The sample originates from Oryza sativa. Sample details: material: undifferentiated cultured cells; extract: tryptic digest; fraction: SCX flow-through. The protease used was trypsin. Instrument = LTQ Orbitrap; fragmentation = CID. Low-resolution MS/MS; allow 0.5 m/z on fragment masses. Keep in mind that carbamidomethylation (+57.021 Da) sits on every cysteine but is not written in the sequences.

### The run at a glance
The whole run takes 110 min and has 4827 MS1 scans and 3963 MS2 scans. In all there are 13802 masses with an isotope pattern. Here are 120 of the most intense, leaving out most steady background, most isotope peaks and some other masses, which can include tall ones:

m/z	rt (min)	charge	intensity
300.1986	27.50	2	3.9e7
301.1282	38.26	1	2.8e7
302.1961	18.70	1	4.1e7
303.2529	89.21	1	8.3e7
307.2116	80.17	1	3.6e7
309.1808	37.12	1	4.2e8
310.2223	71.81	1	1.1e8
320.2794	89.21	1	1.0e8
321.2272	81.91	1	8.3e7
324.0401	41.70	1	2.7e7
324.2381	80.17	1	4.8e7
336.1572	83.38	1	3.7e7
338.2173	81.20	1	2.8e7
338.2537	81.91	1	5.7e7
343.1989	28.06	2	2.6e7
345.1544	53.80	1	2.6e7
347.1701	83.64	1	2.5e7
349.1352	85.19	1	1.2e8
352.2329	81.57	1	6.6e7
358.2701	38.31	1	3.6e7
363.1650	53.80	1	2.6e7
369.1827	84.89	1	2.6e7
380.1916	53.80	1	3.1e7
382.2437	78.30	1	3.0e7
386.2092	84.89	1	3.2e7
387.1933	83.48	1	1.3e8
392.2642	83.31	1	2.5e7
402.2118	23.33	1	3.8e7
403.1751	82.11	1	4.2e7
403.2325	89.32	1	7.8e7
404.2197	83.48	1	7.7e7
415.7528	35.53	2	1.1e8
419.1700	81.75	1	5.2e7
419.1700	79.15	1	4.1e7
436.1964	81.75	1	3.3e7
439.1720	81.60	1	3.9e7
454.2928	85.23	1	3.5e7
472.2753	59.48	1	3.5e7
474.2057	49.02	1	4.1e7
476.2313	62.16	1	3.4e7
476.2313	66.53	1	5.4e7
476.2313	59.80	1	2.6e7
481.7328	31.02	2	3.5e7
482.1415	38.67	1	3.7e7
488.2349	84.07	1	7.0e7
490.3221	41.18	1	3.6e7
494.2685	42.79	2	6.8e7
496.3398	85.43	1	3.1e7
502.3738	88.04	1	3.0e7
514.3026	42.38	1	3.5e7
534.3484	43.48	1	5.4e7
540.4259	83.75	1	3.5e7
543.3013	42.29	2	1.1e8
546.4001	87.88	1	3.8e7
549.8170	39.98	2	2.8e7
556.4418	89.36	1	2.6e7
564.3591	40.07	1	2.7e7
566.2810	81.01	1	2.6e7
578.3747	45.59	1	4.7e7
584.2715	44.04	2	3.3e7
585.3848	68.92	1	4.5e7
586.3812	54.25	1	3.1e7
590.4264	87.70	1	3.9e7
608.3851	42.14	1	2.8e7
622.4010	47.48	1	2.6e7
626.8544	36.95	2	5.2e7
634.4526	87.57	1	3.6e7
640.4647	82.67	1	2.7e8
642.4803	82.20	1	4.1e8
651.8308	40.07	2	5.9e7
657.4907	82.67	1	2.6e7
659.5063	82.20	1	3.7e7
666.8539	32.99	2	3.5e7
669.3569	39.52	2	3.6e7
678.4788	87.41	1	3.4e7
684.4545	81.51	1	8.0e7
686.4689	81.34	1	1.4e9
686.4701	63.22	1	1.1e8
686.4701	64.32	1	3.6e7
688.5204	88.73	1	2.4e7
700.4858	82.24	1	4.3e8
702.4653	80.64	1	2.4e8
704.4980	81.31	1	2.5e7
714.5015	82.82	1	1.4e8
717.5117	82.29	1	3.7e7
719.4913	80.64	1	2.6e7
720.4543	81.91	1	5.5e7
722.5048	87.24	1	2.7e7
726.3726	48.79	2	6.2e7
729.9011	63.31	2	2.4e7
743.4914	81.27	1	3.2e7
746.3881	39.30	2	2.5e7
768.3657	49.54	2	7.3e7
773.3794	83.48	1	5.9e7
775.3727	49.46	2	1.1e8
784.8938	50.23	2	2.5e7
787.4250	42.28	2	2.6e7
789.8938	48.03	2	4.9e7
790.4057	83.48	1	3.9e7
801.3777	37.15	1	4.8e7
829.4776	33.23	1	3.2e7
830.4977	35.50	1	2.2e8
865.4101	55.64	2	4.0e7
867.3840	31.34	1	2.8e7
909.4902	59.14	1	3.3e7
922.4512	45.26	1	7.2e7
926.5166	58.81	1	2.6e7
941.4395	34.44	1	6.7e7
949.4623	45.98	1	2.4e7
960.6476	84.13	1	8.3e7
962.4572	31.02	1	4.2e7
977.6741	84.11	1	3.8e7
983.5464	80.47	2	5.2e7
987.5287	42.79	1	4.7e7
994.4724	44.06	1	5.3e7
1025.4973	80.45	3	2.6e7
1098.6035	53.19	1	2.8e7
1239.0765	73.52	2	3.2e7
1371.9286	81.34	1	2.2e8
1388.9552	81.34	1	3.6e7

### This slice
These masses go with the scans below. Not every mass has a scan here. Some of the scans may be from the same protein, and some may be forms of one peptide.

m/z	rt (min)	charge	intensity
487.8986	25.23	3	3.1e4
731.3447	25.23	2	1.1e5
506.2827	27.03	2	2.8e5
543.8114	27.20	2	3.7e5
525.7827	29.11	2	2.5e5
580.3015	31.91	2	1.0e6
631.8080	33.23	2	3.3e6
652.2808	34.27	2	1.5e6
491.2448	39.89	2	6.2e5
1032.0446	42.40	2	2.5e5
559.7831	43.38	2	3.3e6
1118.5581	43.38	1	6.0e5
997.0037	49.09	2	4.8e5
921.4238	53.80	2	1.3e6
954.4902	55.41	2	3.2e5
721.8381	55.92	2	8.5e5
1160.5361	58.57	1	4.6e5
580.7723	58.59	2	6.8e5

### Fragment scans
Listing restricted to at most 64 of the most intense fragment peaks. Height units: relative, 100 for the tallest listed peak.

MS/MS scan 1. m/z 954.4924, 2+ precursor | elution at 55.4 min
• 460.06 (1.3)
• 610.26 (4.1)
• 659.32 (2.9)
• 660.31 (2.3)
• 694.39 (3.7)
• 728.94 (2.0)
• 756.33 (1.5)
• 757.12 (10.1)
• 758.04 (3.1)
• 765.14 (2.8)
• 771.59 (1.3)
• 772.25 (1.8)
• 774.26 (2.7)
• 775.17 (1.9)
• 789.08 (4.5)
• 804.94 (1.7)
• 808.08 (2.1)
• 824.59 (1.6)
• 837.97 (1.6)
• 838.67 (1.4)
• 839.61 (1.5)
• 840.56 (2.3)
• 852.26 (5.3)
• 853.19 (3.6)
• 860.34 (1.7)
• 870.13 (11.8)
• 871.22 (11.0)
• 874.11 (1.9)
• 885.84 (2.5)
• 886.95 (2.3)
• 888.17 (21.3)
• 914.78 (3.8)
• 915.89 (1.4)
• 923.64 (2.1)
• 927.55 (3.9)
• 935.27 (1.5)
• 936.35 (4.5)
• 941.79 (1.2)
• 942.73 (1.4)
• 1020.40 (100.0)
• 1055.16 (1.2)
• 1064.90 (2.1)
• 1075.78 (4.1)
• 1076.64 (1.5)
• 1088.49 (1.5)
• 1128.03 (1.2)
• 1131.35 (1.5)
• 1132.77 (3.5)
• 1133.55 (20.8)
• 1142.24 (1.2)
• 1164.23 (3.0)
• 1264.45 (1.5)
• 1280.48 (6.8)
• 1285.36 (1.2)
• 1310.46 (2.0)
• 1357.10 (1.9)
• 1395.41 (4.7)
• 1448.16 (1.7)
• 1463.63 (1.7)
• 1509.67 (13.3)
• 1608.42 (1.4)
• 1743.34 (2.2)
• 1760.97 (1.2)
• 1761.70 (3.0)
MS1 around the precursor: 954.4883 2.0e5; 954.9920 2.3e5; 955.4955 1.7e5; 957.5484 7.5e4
Proposed peptides:
* EVAVNDFLPASAAYEAIK 0.99
Source protein: Soluble inorganic pyrophosphatase (Os05g0114000, Q75L10)
Annotated peaks:
• 460.06 (1.3) (?)
• 610.26 (4.1) (b6-H2O)
• 659.32 (2.9) (?)
• 660.31 (2.3) (?)
• 694.39 (3.7) (y6)
• 728.94 (2.0) (?)
• 756.33 (1.5) (?)
• 757.12 (10.1) (b7-H2O)
• 758.04 (3.1) (?)
• 765.14 (2.8) (y7)
• 771.59 (1.3) (?)
• 772.25 (1.8) (?)
• 774.26 (2.7) (?)
• 775.17 (1.9) (?)
• 789.08 (4.5) (?)
• 804.94 (1.7) (?)
• 808.08 (2.1) (?)
• 824.59 (1.6) (?)
• 837.97 (1.6) (?)
• 838.67 (1.4) (?)
• 839.61 (1.5) (?)
• 840.56 (2.3) (y16++)
• 852.26 (5.3) (y8)
• 853.19 (3.6) (y8 13C)
• 860.34 (1.7) (?)
• 870.13 (11.8) (b8-H2O)
• 871.22 (11.0) (?)
• 874.11 (1.9) (?)
• 885.84 (2.5) (?)
• 886.95 (2.3) (?)
• 888.17 (21.3) (b8)
• 914.78 (3.8) (?)
• 915.89 (1.4) (?)
• 923.64 (2.1) (?)
• 927.55 (3.9) (?)
• 935.27 (1.5) (?)
• 936.35 (4.5) (?)
• 941.79 (1.2) (?)
• 942.73 (1.4) (?)
• 1020.40 (100.0) (y10)
• 1055.16 (1.2) (?)
• 1064.90 (2.1) (?)
• 1075.78 (4.1) (?)
• 1076.64 (1.5) (?)
• 1088.49 (1.5) (?)
• 1128.03 (1.2) (?)
• 1131.35 (1.5) (?)
• 1132.77 (3.5) (?)
• 1133.55 (20.8) (y11)
• 1142.24 (1.2) (?)
• 1164.23 (3.0) (?)
• 1264.45 (1.5) (?)
• 1280.48 (6.8) (y12)
• 1285.36 (1.2) (?)
• 1310.46 (2.0) (?)
• 1357.10 (1.9) (?)
• 1395.41 (4.7) (y13)
• 1448.16 (1.7) (?)
• 1463.63 (1.7) (?)
• 1509.67 (13.3) (y14)
• 1608.42 (1.4) (?)
• 1743.34 (2.2) (?)
• 1760.97 (1.2) (?)
• 1761.70 (3.0) (?)

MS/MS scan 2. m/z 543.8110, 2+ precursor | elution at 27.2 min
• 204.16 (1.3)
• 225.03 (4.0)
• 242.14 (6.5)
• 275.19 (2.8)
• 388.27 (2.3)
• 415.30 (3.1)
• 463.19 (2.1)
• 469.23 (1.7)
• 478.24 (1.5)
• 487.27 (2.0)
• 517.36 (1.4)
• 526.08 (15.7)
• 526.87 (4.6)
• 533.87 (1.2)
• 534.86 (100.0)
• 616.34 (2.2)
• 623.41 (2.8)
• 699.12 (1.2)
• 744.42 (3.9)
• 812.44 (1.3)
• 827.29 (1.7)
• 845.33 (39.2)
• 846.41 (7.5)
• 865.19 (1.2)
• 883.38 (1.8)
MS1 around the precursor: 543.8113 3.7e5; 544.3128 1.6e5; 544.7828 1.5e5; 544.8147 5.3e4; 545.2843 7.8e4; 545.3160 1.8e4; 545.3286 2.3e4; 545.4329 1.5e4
Proposed peptides:
* LQTQEVLAGK 0.99
Source protein: aspartate-semialdehyde dehydrogenase (Os03g0760700, A0A0P0W3B7)
Annotated peaks:
• 204.16 (1.3) (y2)
• 225.03 (4.0) (b2-NH3)
• 242.14 (6.5) (b2)
• 275.19 (2.8) (y3)
• 388.27 (2.3) (y4)
• 415.30 (3.1) (?)
• 463.19 (2.1) (?)
• 469.23 (1.7) (?)
• 478.24 (1.5) (?)
• 487.27 (2.0) (?)
• 517.36 (1.4) (?)
• 526.08 (15.7) (?)
• 526.87 (4.6) (?)
• 533.87 (1.2) (?)
• 534.86 (100.0) (precursor-H2O++)
• 616.34 (2.2) (y6)
• 623.41 (2.8) (?)
• 699.12 (1.2) (?)
• 744.42 (3.9) (y7)
• 812.44 (1.3) (b7)
• 827.29 (1.7) (?)
• 845.33 (39.2) (y8)
• 846.41 (7.5) (y8 13C)
• 865.19 (1.2) (?)
• 883.38 (1.8) (?)

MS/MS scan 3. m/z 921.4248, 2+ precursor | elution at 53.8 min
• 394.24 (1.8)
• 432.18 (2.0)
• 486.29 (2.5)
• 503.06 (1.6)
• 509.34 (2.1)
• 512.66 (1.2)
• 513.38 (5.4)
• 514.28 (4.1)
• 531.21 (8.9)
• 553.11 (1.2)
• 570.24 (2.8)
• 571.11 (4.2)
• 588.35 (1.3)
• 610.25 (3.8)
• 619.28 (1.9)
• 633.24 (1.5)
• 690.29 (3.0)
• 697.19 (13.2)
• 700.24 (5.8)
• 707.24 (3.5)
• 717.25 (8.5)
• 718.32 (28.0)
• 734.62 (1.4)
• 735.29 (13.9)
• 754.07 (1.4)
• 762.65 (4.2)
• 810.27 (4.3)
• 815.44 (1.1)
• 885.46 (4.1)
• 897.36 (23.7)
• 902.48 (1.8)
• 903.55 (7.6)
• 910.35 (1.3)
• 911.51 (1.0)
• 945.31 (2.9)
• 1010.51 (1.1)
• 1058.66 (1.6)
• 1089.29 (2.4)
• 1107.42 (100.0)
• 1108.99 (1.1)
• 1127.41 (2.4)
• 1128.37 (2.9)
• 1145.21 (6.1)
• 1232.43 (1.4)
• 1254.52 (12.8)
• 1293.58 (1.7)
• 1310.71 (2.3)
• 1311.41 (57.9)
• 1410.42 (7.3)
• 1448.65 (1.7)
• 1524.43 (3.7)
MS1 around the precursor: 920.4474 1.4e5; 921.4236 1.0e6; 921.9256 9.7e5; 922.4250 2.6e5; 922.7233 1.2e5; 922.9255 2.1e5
Proposed peptides:
* CGVN[Deamidated]VGFPISLSTDCSK 0.75
Source protein: Non-specific lipid-transfer protein (Os12g0115300, A0A8J8YB53), if the peptide is right
Annotated peaks:
• 394.24 (1.8) (?)
• 432.18 (2.0) (b4)
• 486.29 (2.5) (?)
• 503.06 (1.6) (?)
• 509.34 (2.1) (y4)
• 512.66 (1.2) (?)
• 513.38 (5.4) (?)
• 514.28 (4.1) (?)
• 531.21 (8.9) (b5)
• 553.11 (1.2) (?)
• 570.24 (2.8) (b6-H2O)
• 571.11 (4.2) (b6-NH3)
• 588.35 (1.3) (?)
• 610.25 (3.8) (y5)
• 619.28 (1.9) (?)
• 633.24 (1.5) (?)
• 690.29 (3.0) (?)
• 697.19 (13.2) (y6)
• 700.24 (5.8) (?)
• 707.24 (3.5) (a7)
• 717.25 (8.5) (b7-H2O)
• 718.32 (28.0) (b7-NH3)
• 734.62 (1.4) (?)
• 735.29 (13.9) (b7)
• 754.07 (1.4) (?)
• 762.65 (4.2) (?)
• 810.27 (4.3) (y7)
• 815.44 (1.1) (?)
• 885.46 (4.1) (?)
• 897.36 (23.7) (y8)
• 902.48 (1.8) (?)
• 903.55 (7.6) (?)
• 910.35 (1.3) (?)
• 911.51 (1.0) (?)
• 945.31 (2.9) (b9)
• 1010.51 (1.1) (?)
• 1058.66 (1.6) (?)
• 1089.29 (2.4) (y10-H2O)
• 1107.42 (100.0) (y10)
• 1108.99 (1.1) (?)
• 1127.41 (2.4) (b11-H2O)
• 1128.37 (2.9) (b11-NH3)
• 1145.21 (6.1) (?)
• 1232.43 (1.4) (?)
• 1254.52 (12.8) (y11)
• 1293.58 (1.7) (?)
• 1310.71 (2.3) (?)
• 1311.41 (57.9) (y12)
• 1410.42 (7.3) (y13)
• 1448.65 (1.7) (b14)
• 1524.43 (3.7) (?)

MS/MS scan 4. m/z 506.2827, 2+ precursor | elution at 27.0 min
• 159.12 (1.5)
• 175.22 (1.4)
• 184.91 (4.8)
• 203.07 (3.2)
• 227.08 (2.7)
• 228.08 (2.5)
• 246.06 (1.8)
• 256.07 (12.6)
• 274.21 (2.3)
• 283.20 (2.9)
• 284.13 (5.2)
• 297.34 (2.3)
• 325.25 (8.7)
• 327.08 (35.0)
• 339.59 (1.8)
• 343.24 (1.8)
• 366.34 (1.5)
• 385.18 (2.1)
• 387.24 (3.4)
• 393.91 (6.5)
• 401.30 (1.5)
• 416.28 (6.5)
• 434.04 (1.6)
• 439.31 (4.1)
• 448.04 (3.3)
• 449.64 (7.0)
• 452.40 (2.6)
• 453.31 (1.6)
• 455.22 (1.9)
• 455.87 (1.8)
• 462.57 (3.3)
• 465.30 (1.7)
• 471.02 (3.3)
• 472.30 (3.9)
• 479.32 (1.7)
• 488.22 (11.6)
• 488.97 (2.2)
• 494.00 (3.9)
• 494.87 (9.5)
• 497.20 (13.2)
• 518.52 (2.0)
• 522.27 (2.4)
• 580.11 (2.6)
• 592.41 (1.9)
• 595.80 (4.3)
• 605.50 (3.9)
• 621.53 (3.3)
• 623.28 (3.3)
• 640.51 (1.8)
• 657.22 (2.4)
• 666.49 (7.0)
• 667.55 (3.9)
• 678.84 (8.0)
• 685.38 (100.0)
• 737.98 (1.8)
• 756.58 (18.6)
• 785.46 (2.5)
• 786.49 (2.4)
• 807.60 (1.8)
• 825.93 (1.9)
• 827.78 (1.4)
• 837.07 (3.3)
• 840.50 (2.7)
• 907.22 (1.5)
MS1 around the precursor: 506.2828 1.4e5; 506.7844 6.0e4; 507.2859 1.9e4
Proposed peptides:
* [Acetyl]-AAAAPATAAVR 0.99
Source protein: Probable aldo-keto reductase 2 (Os04g0338000, Q7XT99) (or a close relative)
Annotated peaks:
• 159.12 (1.5) (?)
• 175.22 (1.4) (?)
• 184.91 (4.8) (b2)
• 203.07 (3.2) (?)
• 227.08 (2.7) (?)
• 228.08 (2.5) (?)
• 246.06 (1.8) (?)
• 256.07 (12.6) (b3)
• 274.21 (2.3) (y2)
• 283.20 (2.9) (?)
• 284.13 (5.2) (?)
• 297.34 (2.3) (?)
• 325.25 (8.7) (?)
• 327.08 (35.0) (b4)
• 339.59 (1.8) (?)
• 343.24 (1.8) (?)
• 366.34 (1.5) (?)
• 385.18 (2.1) (?)
• 387.24 (3.4) (?)
• 393.91 (6.5) (?)
• 401.30 (1.5) (?)
• 416.28 (6.5) (y4)
• 434.04 (1.6) (?)
• 439.31 (4.1) (?)
• 448.04 (3.3) (?)
• 449.64 (7.0) (?)
• 452.40 (2.6) (?)
• 453.31 (1.6) (?)
• 455.22 (1.9) (?)
• 455.87 (1.8) (?)
• 462.57 (3.3) (?)
• 465.30 (1.7) (?)
• 471.02 (3.3) (?)
• 472.30 (3.9) (?)
• 479.32 (1.7) (?)
• 488.22 (11.6) (?)
• 488.97 (2.2) (?)
• 494.00 (3.9) (?)
• 494.87 (9.5) (?)
• 497.20 (13.2) (precursor-H2O++)
• 518.52 (2.0) (?)
• 522.27 (2.4) (?)
• 580.11 (2.6) (?)
• 592.41 (1.9) (?)
• 595.80 (4.3) (?)
• 605.50 (3.9) (?)
• 621.53 (3.3) (?)
• 623.28 (3.3) (?)
• 640.51 (1.8) (?)
• 657.22 (2.4) (?)
• 666.49 (7.0) (?)
• 667.55 (3.9) (?)
• 678.84 (8.0) (?)
• 685.38 (100.0) (y7)
• 737.98 (1.8) (?)
• 756.58 (18.6) (y8)
• 785.46 (2.5) (?)
• 786.49 (2.4) (?)
• 807.60 (1.8) (?)
• 825.93 (1.9) (?)
• 827.78 (1.4) (?)
• 837.07 (3.3) (?)
• 840.50 (2.7) (?)
• 907.22 (1.5) (?)

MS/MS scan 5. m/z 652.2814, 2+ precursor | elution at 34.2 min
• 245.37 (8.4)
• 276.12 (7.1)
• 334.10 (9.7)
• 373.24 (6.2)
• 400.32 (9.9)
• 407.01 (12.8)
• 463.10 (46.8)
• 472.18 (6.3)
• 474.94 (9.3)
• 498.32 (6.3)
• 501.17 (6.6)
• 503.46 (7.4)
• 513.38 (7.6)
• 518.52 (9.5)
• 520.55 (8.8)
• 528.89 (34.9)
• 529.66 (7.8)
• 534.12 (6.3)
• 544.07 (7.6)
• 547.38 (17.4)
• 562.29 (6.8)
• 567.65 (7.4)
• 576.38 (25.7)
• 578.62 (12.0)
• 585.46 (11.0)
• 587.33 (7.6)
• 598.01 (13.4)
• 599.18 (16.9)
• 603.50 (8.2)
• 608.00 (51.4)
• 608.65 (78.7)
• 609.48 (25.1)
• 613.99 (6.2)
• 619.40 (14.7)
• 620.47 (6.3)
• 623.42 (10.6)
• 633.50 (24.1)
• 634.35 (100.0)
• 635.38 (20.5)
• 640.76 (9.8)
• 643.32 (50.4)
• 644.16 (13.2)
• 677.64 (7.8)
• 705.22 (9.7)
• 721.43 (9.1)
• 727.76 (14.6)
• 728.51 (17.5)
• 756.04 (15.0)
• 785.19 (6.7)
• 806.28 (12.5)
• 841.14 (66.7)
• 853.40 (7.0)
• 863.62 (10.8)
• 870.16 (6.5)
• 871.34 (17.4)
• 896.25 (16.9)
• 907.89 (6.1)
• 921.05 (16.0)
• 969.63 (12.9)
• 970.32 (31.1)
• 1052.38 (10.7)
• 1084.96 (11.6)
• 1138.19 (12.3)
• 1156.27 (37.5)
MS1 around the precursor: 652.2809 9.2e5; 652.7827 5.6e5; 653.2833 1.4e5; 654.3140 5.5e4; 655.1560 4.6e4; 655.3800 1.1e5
Proposed peptides:
* GVPEDTEIEDAE 0.99
Source protein: Sm protein F (OsJ_05599, B9F3D3)
Annotated peaks:
• 245.37 (8.4) (?)
• 276.12 (7.1) (?)
• 334.10 (9.7) (y3)
• 373.24 (6.2) (?)
• 400.32 (9.9) (?)
• 407.01 (12.8) (?)
• 463.10 (46.8) (y4)
• 472.18 (6.3) (?)
• 474.94 (9.3) (?)
• 498.32 (6.3) (b5)
• 501.17 (6.6) (?)
• 503.46 (7.4) (?)
• 513.38 (7.6) (?)
• 518.52 (9.5) (?)
• 520.55 (8.8) (?)
• 528.89 (34.9) (?)
• 529.66 (7.8) (?)
• 534.12 (6.3) (?)
• 544.07 (7.6) (?)
• 547.38 (17.4) (?)
• 562.29 (6.8) (?)
• 567.65 (7.4) (?)
• 576.38 (25.7) (y5)
• 578.62 (12.0) (?)
• 585.46 (11.0) (?)
• 587.33 (7.6) (?)
• 598.01 (13.4) (?)
• 599.18 (16.9) (b6)
• 603.50 (8.2) (?)
• 608.00 (51.4) (?)
• 608.65 (78.7) (?)
• 609.48 (25.1) (?)
• 613.99 (6.2) (?)
• 619.40 (14.7) (?)
• 620.47 (6.3) (?)
• 623.42 (10.6) (?)
• 633.50 (24.1) (?)
• 634.35 (100.0) (?)
• 635.38 (20.5) (?)
• 640.76 (9.8) (?)
• 643.32 (50.4) (precursor-H2O++)
• 644.16 (13.2) (?)
• 677.64 (7.8) (?)
• 705.22 (9.7) (y6)
• 721.43 (9.1) (?)
• 727.76 (14.6) (?)
• 728.51 (17.5) (?)
• 756.04 (15.0) (?)
• 785.19 (6.7) (?)
• 806.28 (12.5) (y7)
• 841.14 (66.7) (b8)
• 853.40 (7.0) (?)
• 863.62 (10.8) (?)
• 870.16 (6.5) (?)
• 871.34 (17.4) (?)
• 896.25 (16.9) (?)
• 907.89 (6.1) (?)
• 921.05 (16.0) (y8)
• 969.63 (12.9) (?)
• 970.32 (31.1) (b9)
• 1052.38 (10.7) (?)
• 1084.96 (11.6) (?)
• 1138.19 (12.3) (?)
• 1156.27 (37.5) (b11)

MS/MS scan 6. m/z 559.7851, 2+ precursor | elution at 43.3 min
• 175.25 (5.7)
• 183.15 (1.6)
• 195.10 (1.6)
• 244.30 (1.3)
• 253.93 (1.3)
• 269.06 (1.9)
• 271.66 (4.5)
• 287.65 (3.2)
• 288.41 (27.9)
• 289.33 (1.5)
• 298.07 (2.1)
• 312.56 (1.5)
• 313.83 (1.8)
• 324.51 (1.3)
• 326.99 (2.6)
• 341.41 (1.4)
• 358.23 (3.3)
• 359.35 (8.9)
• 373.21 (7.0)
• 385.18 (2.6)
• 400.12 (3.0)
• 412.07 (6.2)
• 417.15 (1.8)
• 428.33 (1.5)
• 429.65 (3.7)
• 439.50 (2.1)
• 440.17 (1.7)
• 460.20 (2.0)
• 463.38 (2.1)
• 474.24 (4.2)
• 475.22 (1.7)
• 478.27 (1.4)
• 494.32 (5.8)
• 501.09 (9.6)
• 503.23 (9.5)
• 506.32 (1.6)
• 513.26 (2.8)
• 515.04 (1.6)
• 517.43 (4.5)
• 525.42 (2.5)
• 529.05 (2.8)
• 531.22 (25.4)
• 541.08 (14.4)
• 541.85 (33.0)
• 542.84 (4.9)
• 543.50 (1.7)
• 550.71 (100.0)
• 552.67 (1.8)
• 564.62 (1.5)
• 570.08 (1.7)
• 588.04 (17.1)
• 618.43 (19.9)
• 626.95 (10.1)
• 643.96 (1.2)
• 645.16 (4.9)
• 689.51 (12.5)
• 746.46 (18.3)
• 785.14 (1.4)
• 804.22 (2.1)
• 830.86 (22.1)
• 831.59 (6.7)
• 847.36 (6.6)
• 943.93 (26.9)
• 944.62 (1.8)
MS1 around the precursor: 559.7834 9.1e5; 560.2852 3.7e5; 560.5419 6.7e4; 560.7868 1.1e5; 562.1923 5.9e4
Proposed peptides:
* [Acetyl]-ASATGASGWLR 0.99
Source protein: Ribonuclease (Os02g0523500, Q6H547)
Annotated peaks:
• 175.25 (5.7) (y1)
• 183.15 (1.6) (?)
• 195.10 (1.6) (?)
• 244.30 (1.3) (?)
• 253.93 (1.3) (?)
• 269.06 (1.9) (?)
• 271.66 (4.5) (?)
• 287.65 (3.2) (?)
• 288.41 (27.9) (y2)
• 289.33 (1.5) (?)
• 298.07 (2.1) (?)
• 312.56 (1.5) (?)
• 313.83 (1.8) (?)
• 324.51 (1.3) (?)
• 326.99 (2.6) (?)
• 341.41 (1.4) (?)
• 358.23 (3.3) (?)
• 359.35 (8.9) (?)
• 373.21 (7.0) (b4)
• 385.18 (2.6) (?)
• 400.12 (3.0) (?)
• 412.07 (6.2) (b5-H2O)
• 417.15 (1.8) (?)
• 428.33 (1.5) (?)
• 429.65 (3.7) (?)
• 439.50 (2.1) (?)
• 440.17 (1.7) (?)
• 460.20 (2.0) (?)
• 463.38 (2.1) (?)
• 474.24 (4.2) (y3)
• 475.22 (1.7) (y3 13C)
• 478.27 (1.4) (?)
• 494.32 (5.8) (?)
• 501.09 (9.6) (b6)
• 503.23 (9.5) (y10++)
• 506.32 (1.6) (?)
• 513.26 (2.8) (y4-H2O)
• 515.04 (1.6) (?)
• 517.43 (4.5) (?)
• 525.42 (2.5) (?)
• 529.05 (2.8) (?)
• 531.22 (25.4) (y4)
• 541.08 (14.4) (?)
• 541.85 (33.0) (?)
• 542.84 (4.9) (?)
• 543.50 (1.7) (?)
• 550.71 (100.0) (precursor-H2O++)
• 552.67 (1.8) (?)
• 564.62 (1.5) (?)
• 570.08 (1.7) (?)
• 588.04 (17.1) (?)
• 618.43 (19.9) (y5)
• 626.95 (10.1) (?)
• 643.96 (1.2) (?)
• 645.16 (4.9) (b8)
• 689.51 (12.5) (y6)
• 746.46 (18.3) (y7)
• 785.14 (1.4) (?)
• 804.22 (2.1) (?)
• 830.86 (22.1) (?)
• 831.59 (6.7) (b9)
• 847.36 (6.6) (y8)
• 943.93 (26.9) (?)
• 944.62 (1.8) (?)

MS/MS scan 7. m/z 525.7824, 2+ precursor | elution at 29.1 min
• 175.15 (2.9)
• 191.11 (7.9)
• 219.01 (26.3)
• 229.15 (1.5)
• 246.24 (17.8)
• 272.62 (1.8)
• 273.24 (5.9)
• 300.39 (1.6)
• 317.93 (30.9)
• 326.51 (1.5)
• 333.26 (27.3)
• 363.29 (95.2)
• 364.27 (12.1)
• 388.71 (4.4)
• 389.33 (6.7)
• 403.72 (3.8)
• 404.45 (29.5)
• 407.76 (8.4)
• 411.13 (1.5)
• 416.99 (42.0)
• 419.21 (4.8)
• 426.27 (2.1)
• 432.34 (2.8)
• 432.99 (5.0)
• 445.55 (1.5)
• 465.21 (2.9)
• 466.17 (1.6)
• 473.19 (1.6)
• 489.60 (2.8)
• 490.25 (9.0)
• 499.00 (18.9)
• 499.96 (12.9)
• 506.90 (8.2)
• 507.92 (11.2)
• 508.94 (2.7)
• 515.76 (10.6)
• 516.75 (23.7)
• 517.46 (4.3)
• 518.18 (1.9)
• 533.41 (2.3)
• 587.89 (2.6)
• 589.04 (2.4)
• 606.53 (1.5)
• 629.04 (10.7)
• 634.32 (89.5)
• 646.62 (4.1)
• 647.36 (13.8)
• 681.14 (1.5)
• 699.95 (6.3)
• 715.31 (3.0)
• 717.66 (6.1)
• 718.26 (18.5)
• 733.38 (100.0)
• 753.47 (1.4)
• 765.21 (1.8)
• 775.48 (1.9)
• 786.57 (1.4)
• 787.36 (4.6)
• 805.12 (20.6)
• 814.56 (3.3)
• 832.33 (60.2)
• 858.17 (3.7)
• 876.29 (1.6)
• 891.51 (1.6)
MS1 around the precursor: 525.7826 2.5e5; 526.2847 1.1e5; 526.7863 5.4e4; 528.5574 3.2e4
Proposed peptides:
* AFVVTEASAR 0.99
Source protein: SKP1-like protein (OJ1339_F05.112, A3BMD3)
Annotated peaks:
• 175.15 (2.9) (y1)
• 191.11 (7.9) (a2)
• 219.01 (26.3) (b2)
• 229.15 (1.5) (?)
• 246.24 (17.8) (y2)
• 272.62 (1.8) (?)
• 273.24 (5.9) (?)
• 300.39 (1.6) (?)
• 317.93 (30.9) (y6++ or b3)
• 326.51 (1.5) (?)
• 333.26 (27.3) (y3)
• 363.29 (95.2) (?)
• 364.27 (12.1) (?)
• 388.71 (4.4) (?)
• 389.33 (6.7) (a4)
• 403.72 (3.8) (?)
• 404.45 (29.5) (y4)
• 407.76 (8.4) (y8-H2O++)
• 411.13 (1.5) (?)
• 416.99 (42.0) (y8++ or b4)
• 419.21 (4.8) (?)
• 426.27 (2.1) (?)
• 432.34 (2.8) (?)
• 432.99 (5.0) (?)
• 445.55 (1.5) (?)
• 465.21 (2.9) (?)
• 466.17 (1.6) (?)
• 473.19 (1.6) (?)
• 489.60 (2.8) (?)
• 490.25 (9.0) (y9++ or a5)
• 499.00 (18.9) (?)
• 499.96 (12.9) (?)
• 506.90 (8.2) (?)
• 507.92 (11.2) (?)
• 508.94 (2.7) (?)
• 515.76 (10.6) (?)
• 516.75 (23.7) (precursor-H2O++)
• 517.46 (4.3) (?)
• 518.18 (1.9) (?)
• 533.41 (2.3) (y5)
• 587.89 (2.6) (?)
• 589.04 (2.4) (?)
• 606.53 (1.5) (?)
• 629.04 (10.7) (?)
• 634.32 (89.5) (y6)
• 646.62 (4.1) (?)
• 647.36 (13.8) (b6)
• 681.14 (1.5) (?)
• 699.95 (6.3) (?)
• 715.31 (3.0) (y7-H2O)
• 717.66 (6.1) (?)
• 718.26 (18.5) (b7)
• 733.38 (100.0) (y7)
• 753.47 (1.4) (?)
• 765.21 (1.8) (?)
• 775.48 (1.9) (?)
• 786.57 (1.4) (?)
• 787.36 (4.6) (b8-H2O)
• 805.12 (20.6) (b8)
• 814.56 (3.3) (?)
• 832.33 (60.2) (y8)
• 858.17 (3.7) (?)
• 876.29 (1.6) (?)
• 891.51 (1.6) (?)

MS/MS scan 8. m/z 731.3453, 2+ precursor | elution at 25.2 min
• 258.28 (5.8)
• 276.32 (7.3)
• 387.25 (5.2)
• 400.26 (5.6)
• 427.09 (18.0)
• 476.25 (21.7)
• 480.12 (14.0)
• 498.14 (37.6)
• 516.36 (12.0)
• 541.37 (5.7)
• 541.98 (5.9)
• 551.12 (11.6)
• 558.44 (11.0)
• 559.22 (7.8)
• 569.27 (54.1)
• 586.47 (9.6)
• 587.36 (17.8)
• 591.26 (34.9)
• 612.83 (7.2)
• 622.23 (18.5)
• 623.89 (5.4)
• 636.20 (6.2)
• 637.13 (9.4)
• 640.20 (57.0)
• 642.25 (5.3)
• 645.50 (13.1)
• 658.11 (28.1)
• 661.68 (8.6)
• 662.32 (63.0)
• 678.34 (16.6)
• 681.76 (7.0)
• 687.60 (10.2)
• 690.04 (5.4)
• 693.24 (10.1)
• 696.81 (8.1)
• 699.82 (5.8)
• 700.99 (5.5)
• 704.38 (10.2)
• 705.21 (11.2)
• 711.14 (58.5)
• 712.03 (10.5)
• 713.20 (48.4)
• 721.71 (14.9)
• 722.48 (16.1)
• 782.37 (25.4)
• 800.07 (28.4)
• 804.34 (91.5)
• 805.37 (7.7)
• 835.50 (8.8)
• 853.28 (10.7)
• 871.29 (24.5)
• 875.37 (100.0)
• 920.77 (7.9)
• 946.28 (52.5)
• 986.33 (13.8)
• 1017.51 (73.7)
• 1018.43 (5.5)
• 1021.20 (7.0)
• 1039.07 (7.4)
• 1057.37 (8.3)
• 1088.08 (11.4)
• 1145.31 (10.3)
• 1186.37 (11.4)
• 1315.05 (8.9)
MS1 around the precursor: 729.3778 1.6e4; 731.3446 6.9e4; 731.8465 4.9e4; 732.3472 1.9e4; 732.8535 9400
Proposed peptides:
* ATGSGAAAAAAADAEEK 0.99
Source protein: SKP1-like protein (OJ1339_F05.112, A3BMD3)
Annotated peaks:
• 258.28 (5.8) (y2-H2O)
• 276.32 (7.3) (y2)
• 387.25 (5.2) (y3-H2O)
• 400.26 (5.6) (?)
• 427.09 (18.0) (b6-H2O)
• 476.25 (21.7) (y4)
• 480.12 (14.0) (?)
• 498.14 (37.6) (b7-H2O)
• 516.36 (12.0) (b7)
• 541.37 (5.7) (?)
• 541.98 (5.9) (?)
• 551.12 (11.6) (?)
• 558.44 (11.0) (?)
• 559.22 (7.8) (?)
• 569.27 (54.1) (b8-H2O)
• 586.47 (9.6) (?)
• 587.36 (17.8) (b8)
• 591.26 (34.9) (y5)
• 612.83 (7.2) (?)
• 622.23 (18.5) (?)
• 623.89 (5.4) (?)
• 636.20 (6.2) (?)
• 637.13 (9.4) (?)
• 640.20 (57.0) (b9-H2O)
• 642.25 (5.3) (?)
• 645.50 (13.1) (y15++)
• 658.11 (28.1) (b9)
• 661.68 (8.6) (?)
• 662.32 (63.0) (y6)
• 678.34 (16.6) (?)
• 681.76 (7.0) (?)
• 687.60 (10.2) (?)
• 690.04 (5.4) (?)
• 693.24 (10.1) (?)
• 696.81 (8.1) (?)
• 699.82 (5.8) (?)
• 700.99 (5.5) (?)
• 704.38 (10.2) (?)
• 705.21 (11.2) (?)
• 711.14 (58.5) (?)
• 712.03 (10.5) (?)
• 713.20 (48.4) (?)
• 721.71 (14.9) (?)
• 722.48 (16.1) (precursor-H2O++)
• 782.37 (25.4) (b11-H2O)
• 800.07 (28.4) (?)
• 804.34 (91.5) (y8)
• 805.37 (7.7) (y8 13C)
• 835.50 (8.8) (?)
• 853.28 (10.7) (b12-H2O)
• 871.29 (24.5) (b12)
• 875.37 (100.0) (y9)
• 920.77 (7.9) (?)
• 946.28 (52.5) (y10)
• 986.33 (13.8) (b13)
• 1017.51 (73.7) (y11)
• 1018.43 (5.5) (y11 13C)
• 1021.20 (7.0) (?)
• 1039.07 (7.4) (?)
• 1057.37 (8.3) (b14)
• 1088.08 (11.4) (?)
• 1145.31 (10.3) (y13)
• 1186.37 (11.4) (b15)
• 1315.05 (8.9) (?)

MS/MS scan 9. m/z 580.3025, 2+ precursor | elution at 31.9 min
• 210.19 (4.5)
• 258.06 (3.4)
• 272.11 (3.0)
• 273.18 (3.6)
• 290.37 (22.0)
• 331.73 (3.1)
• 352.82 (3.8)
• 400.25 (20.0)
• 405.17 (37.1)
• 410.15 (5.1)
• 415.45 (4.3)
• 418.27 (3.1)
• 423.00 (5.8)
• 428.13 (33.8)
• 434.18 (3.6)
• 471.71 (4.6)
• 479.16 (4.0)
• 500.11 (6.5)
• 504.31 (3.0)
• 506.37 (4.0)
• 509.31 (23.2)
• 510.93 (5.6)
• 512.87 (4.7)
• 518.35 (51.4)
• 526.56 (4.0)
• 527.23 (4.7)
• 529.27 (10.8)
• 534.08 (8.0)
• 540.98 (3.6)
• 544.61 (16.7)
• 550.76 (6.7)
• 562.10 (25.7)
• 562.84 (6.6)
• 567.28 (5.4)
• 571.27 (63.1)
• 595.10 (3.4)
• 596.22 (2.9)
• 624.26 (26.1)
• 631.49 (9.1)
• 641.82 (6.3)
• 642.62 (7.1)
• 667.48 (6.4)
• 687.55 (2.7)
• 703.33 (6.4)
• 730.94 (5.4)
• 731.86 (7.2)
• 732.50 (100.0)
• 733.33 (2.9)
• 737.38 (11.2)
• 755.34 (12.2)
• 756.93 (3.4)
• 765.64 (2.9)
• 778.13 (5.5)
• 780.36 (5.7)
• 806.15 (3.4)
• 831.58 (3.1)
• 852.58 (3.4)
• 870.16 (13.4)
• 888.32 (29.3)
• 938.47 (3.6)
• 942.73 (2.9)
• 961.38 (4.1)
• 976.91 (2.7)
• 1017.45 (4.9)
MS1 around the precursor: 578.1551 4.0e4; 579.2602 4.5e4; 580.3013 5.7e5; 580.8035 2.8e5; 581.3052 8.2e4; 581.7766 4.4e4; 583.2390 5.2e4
Proposed peptides:
* AAEGVTIIDDR 0.99
Source protein: aspartate-semialdehyde dehydrogenase (Os03g0760700, A0A0P0W3B7)
Annotated peaks:
• 210.19 (4.5) (?)
• 258.06 (3.4) (?)
• 272.11 (3.0) (?)
• 273.18 (3.6) (y2-NH3)
• 290.37 (22.0) (y2)
• 331.73 (3.1) (?)
• 352.82 (3.8) (?)
• 400.25 (20.0) (a5)
• 405.17 (37.1) (y3)
• 410.15 (5.1) (b5-H2O)
• 415.45 (4.3) (?)
• 418.27 (3.1) (?)
• 423.00 (5.8) (?)
• 428.13 (33.8) (b5)
• 434.18 (3.6) (?)
• 471.71 (4.6) (?)
• 479.16 (4.0) (?)
• 500.11 (6.5) (?)
• 504.31 (3.0) (?)
• 506.37 (4.0) (?)
• 509.31 (23.2) (y9++)
• 510.93 (5.6) (?)
• 512.87 (4.7) (?)
• 518.35 (51.4) (y4)
• 526.56 (4.0) (?)
• 527.23 (4.7) (?)
• 529.27 (10.8) (b6)
• 534.08 (8.0) (?)
• 540.98 (3.6) (?)
• 544.61 (16.7) (y10++)
• 550.76 (6.7) (?)
• 562.10 (25.7) (?)
• 562.84 (6.6) (?)
• 567.28 (5.4) (?)
• 571.27 (63.1) (precursor-H2O++)
• 595.10 (3.4) (?)
• 596.22 (2.9) (?)
• 624.26 (26.1) (b7-H2O)
• 631.49 (9.1) (y5)
• 641.82 (6.3) (?)
• 642.62 (7.1) (?)
• 667.48 (6.4) (?)
• 687.55 (2.7) (?)
• 703.33 (6.4) (?)
• 730.94 (5.4) (?)
• 731.86 (7.2) (?)
• 732.50 (100.0) (y6)
• 733.33 (2.9) (y6 13C)
• 737.38 (11.2) (b8-H2O)
• 755.34 (12.2) (b8)
• 756.93 (3.4) (?)
• 765.64 (2.9) (?)
• 778.13 (5.5) (?)
• 780.36 (5.7) (?)
• 806.15 (3.4) (?)
• 831.58 (3.1) (y7)
• 852.58 (3.4) (b9-H2O)
• 870.16 (13.4) (?)
• 888.32 (29.3) (y8)
• 938.47 (3.6) (?)
• 942.73 (2.9) (?)
• 961.38 (4.1) (?)
• 976.91 (2.7) (?)
• 1017.45 (4.9) (y9)

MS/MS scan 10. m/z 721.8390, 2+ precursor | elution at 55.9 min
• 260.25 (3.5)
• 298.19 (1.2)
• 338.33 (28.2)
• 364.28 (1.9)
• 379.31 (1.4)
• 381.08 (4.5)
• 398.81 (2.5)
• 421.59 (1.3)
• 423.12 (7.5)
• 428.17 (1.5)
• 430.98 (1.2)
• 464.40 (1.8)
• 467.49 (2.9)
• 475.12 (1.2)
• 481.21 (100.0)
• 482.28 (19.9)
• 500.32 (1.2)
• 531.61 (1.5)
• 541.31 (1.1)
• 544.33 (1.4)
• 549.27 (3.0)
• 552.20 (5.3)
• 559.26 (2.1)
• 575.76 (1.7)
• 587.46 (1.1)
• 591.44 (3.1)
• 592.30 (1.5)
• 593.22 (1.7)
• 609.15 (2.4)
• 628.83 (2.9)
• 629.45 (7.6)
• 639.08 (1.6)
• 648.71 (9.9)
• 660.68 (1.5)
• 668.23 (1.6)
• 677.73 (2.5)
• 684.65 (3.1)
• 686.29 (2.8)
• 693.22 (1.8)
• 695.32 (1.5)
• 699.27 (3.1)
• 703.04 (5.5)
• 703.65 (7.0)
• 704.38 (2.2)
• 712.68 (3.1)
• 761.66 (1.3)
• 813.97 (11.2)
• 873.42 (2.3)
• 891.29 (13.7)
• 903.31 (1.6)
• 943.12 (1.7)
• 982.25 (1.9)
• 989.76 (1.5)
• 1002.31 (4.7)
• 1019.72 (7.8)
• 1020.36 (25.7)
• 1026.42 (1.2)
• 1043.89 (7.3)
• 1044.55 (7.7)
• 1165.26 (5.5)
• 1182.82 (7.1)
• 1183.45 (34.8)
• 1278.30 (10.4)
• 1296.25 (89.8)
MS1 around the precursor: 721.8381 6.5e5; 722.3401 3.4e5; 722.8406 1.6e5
Proposed peptides:
* EVGITEDFEYLQ 0.99
Source protein: Meiotic nuclear division protein 1 homolog (Os09g0280600, Q0J2Y5)
Annotated peaks:
• 260.25 (3.5) (y2)
• 298.19 (1.2) (?)
• 338.33 (28.2) (?)
• 364.28 (1.9) (?)
• 379.31 (1.4) (?)
• 381.08 (4.5) (b4-H2O)
• 398.81 (2.5) (?)
• 421.59 (1.3) (?)
• 423.12 (7.5) (y3)
• 428.17 (1.5) (?)
• 430.98 (1.2) (?)
• 464.40 (1.8) (?)
• 467.49 (2.9) (?)
• 475.12 (1.2) (?)
• 481.21 (100.0) (?)
• 482.28 (19.9) (?)
• 500.32 (1.2) (?)
• 531.61 (1.5) (?)
• 541.31 (1.1) (?)
• 544.33 (1.4) (?)
• 549.27 (3.0) (?)
• 552.20 (5.3) (y4)
• 559.26 (2.1) (?)
• 575.76 (1.7) (?)
• 587.46 (1.1) (?)
• 591.44 (3.1) (?)
• 592.30 (1.5) (?)
• 593.22 (1.7) (?)
• 609.15 (2.4) (?)
• 628.83 (2.9) (?)
• 629.45 (7.6) (b6)
• 639.08 (1.6) (?)
• 648.71 (9.9) (?)
• 660.68 (1.5) (?)
• 668.23 (1.6) (?)
• 677.73 (2.5) (?)
• 684.65 (3.1) (?)
• 686.29 (2.8) (?)
• 693.22 (1.8) (?)
• 695.32 (1.5) (?)
• 699.27 (3.1) (y5)
• 703.04 (5.5) (?)
• 703.65 (7.0) (?)
• 704.38 (2.2) (?)
• 712.68 (3.1) (precursor-H2O++)
• 761.66 (1.3) (?)
• 813.97 (11.2) (y6)
• 873.42 (2.3) (b8-H2O)
• 891.29 (13.7) (b8)
• 903.31 (1.6) (?)
• 943.12 (1.7) (?)
• 982.25 (1.9) (?)
• 989.76 (1.5) (?)
• 1002.31 (4.7) (b9-H2O)
• 1019.72 (7.8) (?)
• 1020.36 (25.7) (b9)
• 1026.42 (1.2) (?)
• 1043.89 (7.3) (?)
• 1044.55 (7.7) (y8)
• 1165.26 (5.5) (?)
• 1182.82 (7.1) (?)
• 1183.45 (34.8) (b10)
• 1278.30 (10.4) (b11-H2O)
• 1296.25 (89.8) (b11)

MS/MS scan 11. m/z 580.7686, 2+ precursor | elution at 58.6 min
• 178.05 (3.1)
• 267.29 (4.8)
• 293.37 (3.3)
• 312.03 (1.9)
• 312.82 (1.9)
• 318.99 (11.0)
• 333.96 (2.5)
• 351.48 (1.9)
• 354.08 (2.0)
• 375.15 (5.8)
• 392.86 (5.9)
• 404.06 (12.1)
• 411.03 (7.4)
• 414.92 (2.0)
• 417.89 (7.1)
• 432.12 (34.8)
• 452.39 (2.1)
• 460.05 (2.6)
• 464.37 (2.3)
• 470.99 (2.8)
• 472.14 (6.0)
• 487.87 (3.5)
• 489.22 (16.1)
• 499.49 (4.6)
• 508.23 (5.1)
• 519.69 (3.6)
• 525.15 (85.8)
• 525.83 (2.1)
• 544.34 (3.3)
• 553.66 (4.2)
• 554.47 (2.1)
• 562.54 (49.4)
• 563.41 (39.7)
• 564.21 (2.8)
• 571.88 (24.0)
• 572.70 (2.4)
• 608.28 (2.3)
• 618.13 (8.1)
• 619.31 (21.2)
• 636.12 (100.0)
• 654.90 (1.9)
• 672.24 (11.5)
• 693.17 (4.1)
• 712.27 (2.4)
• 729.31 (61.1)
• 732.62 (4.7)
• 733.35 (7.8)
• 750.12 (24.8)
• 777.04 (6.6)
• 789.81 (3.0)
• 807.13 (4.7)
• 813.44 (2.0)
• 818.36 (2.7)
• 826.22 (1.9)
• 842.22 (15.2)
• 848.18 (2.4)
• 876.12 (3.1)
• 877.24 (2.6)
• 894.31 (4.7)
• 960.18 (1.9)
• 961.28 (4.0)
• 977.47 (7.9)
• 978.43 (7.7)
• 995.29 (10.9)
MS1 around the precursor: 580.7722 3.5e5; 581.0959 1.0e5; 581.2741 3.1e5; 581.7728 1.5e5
Proposed peptides:
* GFNLGFNGSTF 0.90
Source protein: L-dopachrome isomerase (Os06g0699500, Q0D9T7)
Annotated peaks:
• 178.05 (3.1) (?)
• 267.29 (4.8) (?)
• 293.37 (3.3) (?)
• 312.03 (1.9) (?)
• 312.82 (1.9) (?)
• 318.99 (11.0) (b3)
• 333.96 (2.5) (?)
• 351.48 (1.9) (?)
• 354.08 (2.0) (y3)
• 375.15 (5.8) (?)
• 392.86 (5.9) (?)
• 404.06 (12.1) (a4)
• 411.03 (7.4) (y4)
• 414.92 (2.0) (?)
• 417.89 (7.1) (?)
• 432.12 (34.8) (b4)
• 452.39 (2.1) (?)
• 460.05 (2.6) (?)
• 464.37 (2.3) (?)
• 470.99 (2.8) (b5-H2O)
• 472.14 (6.0) (b5-NH3)
• 487.87 (3.5) (?)
• 489.22 (16.1) (b5)
• 499.49 (4.6) (?)
• 508.23 (5.1) (?)
• 519.69 (3.6) (?)
• 525.15 (85.8) (y5)
• 525.83 (2.1) (?)
• 544.34 (3.3) (?)
• 553.66 (4.2) (?)
• 554.47 (2.1) (?)
• 562.54 (49.4) (?)
• 563.41 (39.7) (?)
• 564.21 (2.8) (?)
• 571.88 (24.0) (precursor-H2O++)
• 572.70 (2.4) (?)
• 608.28 (2.3) (?)
• 618.13 (8.1) (b6-H2O)
• 619.31 (21.2) (b6-NH3)
• 636.12 (100.0) (b6)
• 654.90 (1.9) (?)
• 672.24 (11.5) (y6)
• 693.17 (4.1) (?)
• 712.27 (2.4) (?)
• 729.31 (61.1) (y7)
• 732.62 (4.7) (?)
• 733.35 (7.8) (b7-NH3)
• 750.12 (24.8) (b7)
• 777.04 (6.6) (?)
• 789.81 (3.0) (?)
• 807.13 (4.7) (b8)
• 813.44 (2.0) (?)
• 818.36 (2.7) (?)
• 826.22 (1.9) (?)
• 842.22 (15.2) (y8)
• 848.18 (2.4) (?)
• 876.12 (3.1) (b9-H2O)
• 877.24 (2.6) (?)
• 894.31 (4.7) (b9)
• 960.18 (1.9) (?)
• 961.28 (4.0) (?)
• 977.47 (7.9) (?)
• 978.43 (7.7) (?)
• 995.29 (10.9) (b10)

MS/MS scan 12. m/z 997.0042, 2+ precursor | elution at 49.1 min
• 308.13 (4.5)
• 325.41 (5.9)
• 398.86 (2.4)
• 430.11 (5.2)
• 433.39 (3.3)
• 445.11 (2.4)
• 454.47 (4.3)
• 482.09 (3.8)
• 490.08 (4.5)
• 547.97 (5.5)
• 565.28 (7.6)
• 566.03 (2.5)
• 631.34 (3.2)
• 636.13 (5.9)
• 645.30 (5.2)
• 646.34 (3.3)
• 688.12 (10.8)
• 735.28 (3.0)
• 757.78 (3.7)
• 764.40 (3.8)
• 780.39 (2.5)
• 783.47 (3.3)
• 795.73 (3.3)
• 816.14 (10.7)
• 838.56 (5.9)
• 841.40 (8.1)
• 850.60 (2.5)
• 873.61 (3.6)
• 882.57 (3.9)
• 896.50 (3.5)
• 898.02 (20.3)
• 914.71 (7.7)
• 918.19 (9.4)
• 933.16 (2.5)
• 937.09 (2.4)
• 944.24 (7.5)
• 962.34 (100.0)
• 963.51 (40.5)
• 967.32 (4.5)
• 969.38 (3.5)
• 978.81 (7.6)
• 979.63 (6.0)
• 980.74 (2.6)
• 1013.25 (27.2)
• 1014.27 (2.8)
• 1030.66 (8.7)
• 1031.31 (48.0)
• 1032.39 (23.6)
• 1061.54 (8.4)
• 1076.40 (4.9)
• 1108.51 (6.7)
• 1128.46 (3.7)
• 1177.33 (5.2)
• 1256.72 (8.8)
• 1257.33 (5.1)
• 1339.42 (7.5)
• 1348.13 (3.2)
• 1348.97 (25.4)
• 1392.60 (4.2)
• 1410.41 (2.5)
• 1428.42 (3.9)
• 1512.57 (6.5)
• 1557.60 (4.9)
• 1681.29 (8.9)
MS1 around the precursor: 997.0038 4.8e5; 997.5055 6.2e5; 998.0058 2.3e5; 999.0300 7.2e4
Proposed peptides:
* VVIGLYGDDVPQTAENFR 0.99
Source protein: Peptidyl-prolyl cis-trans isomerase (Os05g0103200, Q75M32)
Annotated peaks:
• 308.13 (4.5) (?)
• 325.41 (5.9) (?)
• 398.86 (2.4) (?)
• 430.11 (5.2) (?)
• 433.39 (3.3) (?)
• 445.11 (2.4) (?)
• 454.47 (4.3) (?)
• 482.09 (3.8) (b5)
• 490.08 (4.5) (?)
• 547.97 (5.5) (?)
• 565.28 (7.6) (y4)
• 566.03 (2.5) (?)
• 631.34 (3.2) (?)
• 636.13 (5.9) (y5)
• 645.30 (5.2) (b6)
• 646.34 (3.3) (?)
• 688.12 (10.8) (?)
• 735.28 (3.0) (?)
• 757.78 (3.7) (?)
• 764.40 (3.8) (?)
• 780.39 (2.5) (?)
• 783.47 (3.3) (?)
• 795.73 (3.3) (?)
• 816.14 (10.7) (?)
• 838.56 (5.9) (?)
• 841.40 (8.1) (y15++)
• 850.60 (2.5) (?)
• 873.61 (3.6) (?)
• 882.57 (3.9) (?)
• 896.50 (3.5) (?)
• 898.02 (20.3) (y16++)
• 914.71 (7.7) (?)
• 918.19 (9.4) (?)
• 933.16 (2.5) (?)
• 937.09 (2.4) (?)
• 944.24 (7.5) (?)
• 962.34 (100.0) (y8)
• 963.51 (40.5) (y8 13C)
• 967.32 (4.5) (?)
• 969.38 (3.5) (?)
• 978.81 (7.6) (?)
• 979.63 (6.0) (?)
• 980.74 (2.6) (?)
• 1013.25 (27.2) (b10-H2O)
• 1014.27 (2.8) (b10-H2O 13C)
• 1030.66 (8.7) (?)
• 1031.31 (48.0) (b10)
• 1032.39 (23.6) (b10 13C)
• 1061.54 (8.4) (y9)
• 1076.40 (4.9) (?)
• 1108.51 (6.7) (?)
• 1128.46 (3.7) (b11)
• 1177.33 (5.2) (?)
• 1256.72 (8.8) (b12)
• 1257.33 (5.1) (?)
• 1339.42 (7.5) (?)
• 1348.13 (3.2) (?)
• 1348.97 (25.4) (?)
• 1392.60 (4.2) (?)
• 1410.41 (2.5) (?)
• 1428.42 (3.9) (?)
• 1512.57 (6.5) (?)
• 1557.60 (4.9) (b15)
• 1681.29 (8.9) (?)

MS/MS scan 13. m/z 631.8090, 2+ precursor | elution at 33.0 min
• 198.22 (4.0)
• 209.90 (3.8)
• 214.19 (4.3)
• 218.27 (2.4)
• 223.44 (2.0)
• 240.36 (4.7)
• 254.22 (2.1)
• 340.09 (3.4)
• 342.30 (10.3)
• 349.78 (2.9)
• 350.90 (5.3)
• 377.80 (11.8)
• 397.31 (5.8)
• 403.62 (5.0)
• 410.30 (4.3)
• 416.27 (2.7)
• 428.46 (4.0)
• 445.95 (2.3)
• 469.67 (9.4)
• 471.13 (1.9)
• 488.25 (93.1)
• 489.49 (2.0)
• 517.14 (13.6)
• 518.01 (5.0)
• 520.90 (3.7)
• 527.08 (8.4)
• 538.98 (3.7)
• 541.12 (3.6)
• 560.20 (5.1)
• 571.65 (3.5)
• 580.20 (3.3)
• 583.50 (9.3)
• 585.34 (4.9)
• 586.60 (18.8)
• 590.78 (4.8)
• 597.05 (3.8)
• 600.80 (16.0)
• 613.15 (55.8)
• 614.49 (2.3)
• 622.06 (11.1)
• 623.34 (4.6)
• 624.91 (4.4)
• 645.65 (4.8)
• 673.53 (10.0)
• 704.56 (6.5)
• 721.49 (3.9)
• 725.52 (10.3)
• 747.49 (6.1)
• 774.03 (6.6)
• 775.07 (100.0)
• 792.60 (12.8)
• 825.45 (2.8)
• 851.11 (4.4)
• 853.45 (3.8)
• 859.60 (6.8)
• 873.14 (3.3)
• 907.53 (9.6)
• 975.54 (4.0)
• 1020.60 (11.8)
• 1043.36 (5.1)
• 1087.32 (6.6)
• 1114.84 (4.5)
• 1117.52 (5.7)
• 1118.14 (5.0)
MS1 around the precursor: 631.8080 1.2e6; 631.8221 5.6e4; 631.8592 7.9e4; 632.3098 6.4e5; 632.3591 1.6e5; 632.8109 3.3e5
Proposed peptides: unidentified

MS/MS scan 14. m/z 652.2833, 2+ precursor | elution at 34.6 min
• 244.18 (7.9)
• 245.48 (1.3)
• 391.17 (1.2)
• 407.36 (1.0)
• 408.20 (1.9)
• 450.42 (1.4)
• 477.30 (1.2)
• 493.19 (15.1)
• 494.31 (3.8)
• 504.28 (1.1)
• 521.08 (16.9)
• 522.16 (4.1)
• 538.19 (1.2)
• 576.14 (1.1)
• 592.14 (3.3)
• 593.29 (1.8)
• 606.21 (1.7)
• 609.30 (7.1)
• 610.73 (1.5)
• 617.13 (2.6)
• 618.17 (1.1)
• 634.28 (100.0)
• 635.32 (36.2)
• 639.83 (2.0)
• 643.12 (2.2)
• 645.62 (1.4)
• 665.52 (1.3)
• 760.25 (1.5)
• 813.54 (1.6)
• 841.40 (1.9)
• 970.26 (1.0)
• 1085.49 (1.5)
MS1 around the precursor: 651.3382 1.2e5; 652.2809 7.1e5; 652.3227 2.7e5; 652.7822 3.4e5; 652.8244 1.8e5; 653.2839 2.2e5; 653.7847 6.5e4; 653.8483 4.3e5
Proposed peptides:
* GVPEDTEIEDAE 0.90
Source protein: Sm protein F (OsJ_05599, B9F3D3)
Annotated peaks:
• 244.18 (7.9) (?)
• 245.48 (1.3) (?)
• 391.17 (1.2) (?)
• 407.36 (1.0) (?)
• 408.20 (1.9) (?)
• 450.42 (1.4) (?)
• 477.30 (1.2) (?)
• 493.19 (15.1) (?)
• 494.31 (3.8) (?)
• 504.28 (1.1) (?)
• 521.08 (16.9) (?)
• 522.16 (4.1) (?)
• 538.19 (1.2) (?)
• 576.14 (1.1) (?)
• 592.14 (3.3) (?)
• 593.29 (1.8) (?)
• 606.21 (1.7) (?)
• 609.30 (7.1) (?)
• 610.73 (1.5) (?)
• 617.13 (2.6) (?)
• 618.17 (1.1) (?)
• 634.28 (100.0) (?)
• 635.32 (36.2) (?)
• 639.83 (2.0) (?)
• 643.12 (2.2) (precursor-H2O++)
• 645.62 (1.4) (?)
• 665.52 (1.3) (?)
• 760.25 (1.5) (?)
• 813.54 (1.6) (?)
• 841.40 (1.9) (?)
• 970.26 (1.0) (?)
• 1085.49 (1.5) (?)

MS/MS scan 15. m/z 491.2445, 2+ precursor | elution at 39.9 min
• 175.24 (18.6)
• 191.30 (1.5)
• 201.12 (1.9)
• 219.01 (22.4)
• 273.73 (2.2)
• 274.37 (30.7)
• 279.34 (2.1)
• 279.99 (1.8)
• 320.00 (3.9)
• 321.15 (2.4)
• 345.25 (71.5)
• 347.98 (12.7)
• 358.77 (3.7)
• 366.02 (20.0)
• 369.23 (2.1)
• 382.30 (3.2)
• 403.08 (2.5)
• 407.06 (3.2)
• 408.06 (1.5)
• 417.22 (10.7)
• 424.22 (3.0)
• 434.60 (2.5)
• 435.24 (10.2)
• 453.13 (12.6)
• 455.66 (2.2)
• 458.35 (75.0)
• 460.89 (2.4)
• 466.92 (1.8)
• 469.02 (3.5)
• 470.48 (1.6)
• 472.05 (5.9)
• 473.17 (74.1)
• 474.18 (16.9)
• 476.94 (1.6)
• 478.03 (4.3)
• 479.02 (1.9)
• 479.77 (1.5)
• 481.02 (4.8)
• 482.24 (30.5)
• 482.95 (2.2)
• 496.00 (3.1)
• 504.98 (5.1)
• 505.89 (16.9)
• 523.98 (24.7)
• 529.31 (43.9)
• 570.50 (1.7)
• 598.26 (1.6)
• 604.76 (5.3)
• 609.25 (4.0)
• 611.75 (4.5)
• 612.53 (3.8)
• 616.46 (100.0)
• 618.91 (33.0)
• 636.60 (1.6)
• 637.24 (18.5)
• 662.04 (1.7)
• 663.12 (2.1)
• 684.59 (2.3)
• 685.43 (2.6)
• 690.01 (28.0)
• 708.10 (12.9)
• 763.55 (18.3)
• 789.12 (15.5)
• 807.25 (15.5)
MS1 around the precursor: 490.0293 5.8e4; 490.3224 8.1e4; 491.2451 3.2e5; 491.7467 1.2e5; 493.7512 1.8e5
Proposed peptides:
* M[Oxidation]AFSSPGLR 0.55
Source protein: Uncharacterized protein (OsJ_33986, B9GAU3), if the peptide is right
Annotated peaks:
• 175.24 (18.6) (y1)
• 191.30 (1.5) (?)
• 201.12 (1.9) (?)
• 219.01 (22.4) (b2)
• 273.73 (2.2) (?)
• 274.37 (30.7) (?)
• 279.34 (2.1) (?)
• 279.99 (1.8) (?)
• 320.00 (3.9) (?)
• 321.15 (2.4) (?)
• 345.25 (71.5) (y3)
• 347.98 (12.7) (b3-H2O)
• 358.77 (3.7) (?)
• 366.02 (20.0) (b3)
• 369.23 (2.1) (?)
• 382.30 (3.2) (y7++)
• 403.08 (2.5) (?)
• 407.06 (3.2) (?)
• 408.06 (1.5) (?)
• 417.22 (10.7) (?)
• 424.22 (3.0) (y4-H2O)
• 434.60 (2.5) (?)
• 435.24 (10.2) (b4-H2O)
• 453.13 (12.6) (b4)
• 455.66 (2.2) (?)
• 458.35 (75.0) (?)
• 460.89 (2.4) (?)
• 466.92 (1.8) (?)
• 469.02 (3.5) (?)
• 470.48 (1.6) (?)
• 472.05 (5.9) (?)
• 473.17 (74.1) (?)
• 474.18 (16.9) (?)
• 476.94 (1.6) (?)
• 478.03 (4.3) (?)
• 479.02 (1.9) (?)
• 479.77 (1.5) (?)
• 481.02 (4.8) (?)
• 482.24 (30.5) (precursor-H2O++)
• 482.95 (2.2) (?)
• 496.00 (3.1) (?)
• 504.98 (5.1) (?)
• 505.89 (16.9) (?)
• 523.98 (24.7) (?)
• 529.31 (43.9) (y5)
• 570.50 (1.7) (?)
• 598.26 (1.6) (?)
• 604.76 (5.3) (?)
• 609.25 (4.0) (a6)
• 611.75 (4.5) (?)
• 612.53 (3.8) (?)
• 616.46 (100.0) (y6)
• 618.91 (33.0) (?)
• 636.60 (1.6) (?)
• 637.24 (18.5) (b6)
• 662.04 (1.7) (?)
• 663.12 (2.1) (?)
• 684.59 (2.3) (?)
• 685.43 (2.6) (?)
• 690.01 (28.0) (?)
• 708.10 (12.9) (?)
• 763.55 (18.3) (y7)
• 789.12 (15.5) (?)
• 807.25 (15.5) (b8)

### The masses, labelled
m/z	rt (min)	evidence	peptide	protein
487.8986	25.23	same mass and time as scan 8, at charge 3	ATGSGAAAAAAADAEEK	SKP1-like protein (A3BMD3)
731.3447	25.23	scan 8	ATGSGAAAAAAADAEEK	SKP1-like protein (A3BMD3)
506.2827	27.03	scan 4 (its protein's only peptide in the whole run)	[Acetyl]-AAAAPATAAVR	Os04g0338000 (or a close relative) (rests on one peptide)
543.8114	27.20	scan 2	LQTQEVLAGK	aspartate-semialdehyde dehydrogenase (A0A0P0W3B7)
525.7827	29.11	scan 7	AFVVTEASAR	SKP1-like protein (A3BMD3)
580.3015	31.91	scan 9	AAEGVTIIDDR	aspartate-semialdehyde dehydrogenase (A0A0P0W3B7)
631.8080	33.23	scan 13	no label	-
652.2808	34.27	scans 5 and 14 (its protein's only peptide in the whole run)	GVPEDTEIEDAE	Sm protein F (B9F3D3) (rests on one peptide)
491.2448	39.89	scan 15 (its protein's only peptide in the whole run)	M[Oxidation]AFSSPGLR (uncertain)	Uncharacterized protein (B9GAU3), if the peptide is right (rests on one peptide)
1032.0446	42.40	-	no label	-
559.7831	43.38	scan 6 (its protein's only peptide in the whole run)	[Acetyl]-ASATGASGWLR	Ribonuclease (Q6H547) (rests on one peptide)
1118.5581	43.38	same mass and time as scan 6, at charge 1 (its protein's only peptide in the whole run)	[Acetyl]-ASATGASGWLR	Ribonuclease (Q6H547) (rests on one peptide)
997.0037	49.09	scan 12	VVIGLYGDDVPQTAENFR	Peptidyl-prolyl cis-trans isomerase (Q75M32)
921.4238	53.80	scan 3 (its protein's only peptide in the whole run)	CGVN[Deamidated]VGFPISLSTDCSK (uncertain)	Non-specific lipid-transfer protein (A0A8J8YB53), if the peptide is right (rests on one peptide)
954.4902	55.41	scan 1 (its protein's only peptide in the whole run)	EVAVNDFLPASAAYEAIK	Soluble inorganic pyrophosphatase (Q75L10) (rests on one peptide)
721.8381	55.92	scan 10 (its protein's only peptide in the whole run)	EVGITEDFEYLQ	Meiotic nuclear division protein 1 homolog (Q0J2Y5) (rests on one peptide)
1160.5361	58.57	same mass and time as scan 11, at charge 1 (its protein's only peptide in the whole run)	GFNLGFNGSTF	L-dopachrome isomerase (Q0D9T7) (rests on one peptide)
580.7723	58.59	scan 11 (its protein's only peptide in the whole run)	GFNLGFNGSTF	L-dopachrome isomerase (Q0D9T7) (rests on one peptide)

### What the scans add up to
- Scans 2 and 9: 2 peptides of aspartate-semialdehyde dehydrogenase (Os03g0760700, A0A0P0W3B7). These scans cover residues 211-220 and 305-315 of its 375 residues.
- Scans 7 and 8: 2 peptides of SKP1-like protein (OJ1339_F05.112, A3BMD3). These scans cover residues 2-18 and 34-43 of its 174 residues.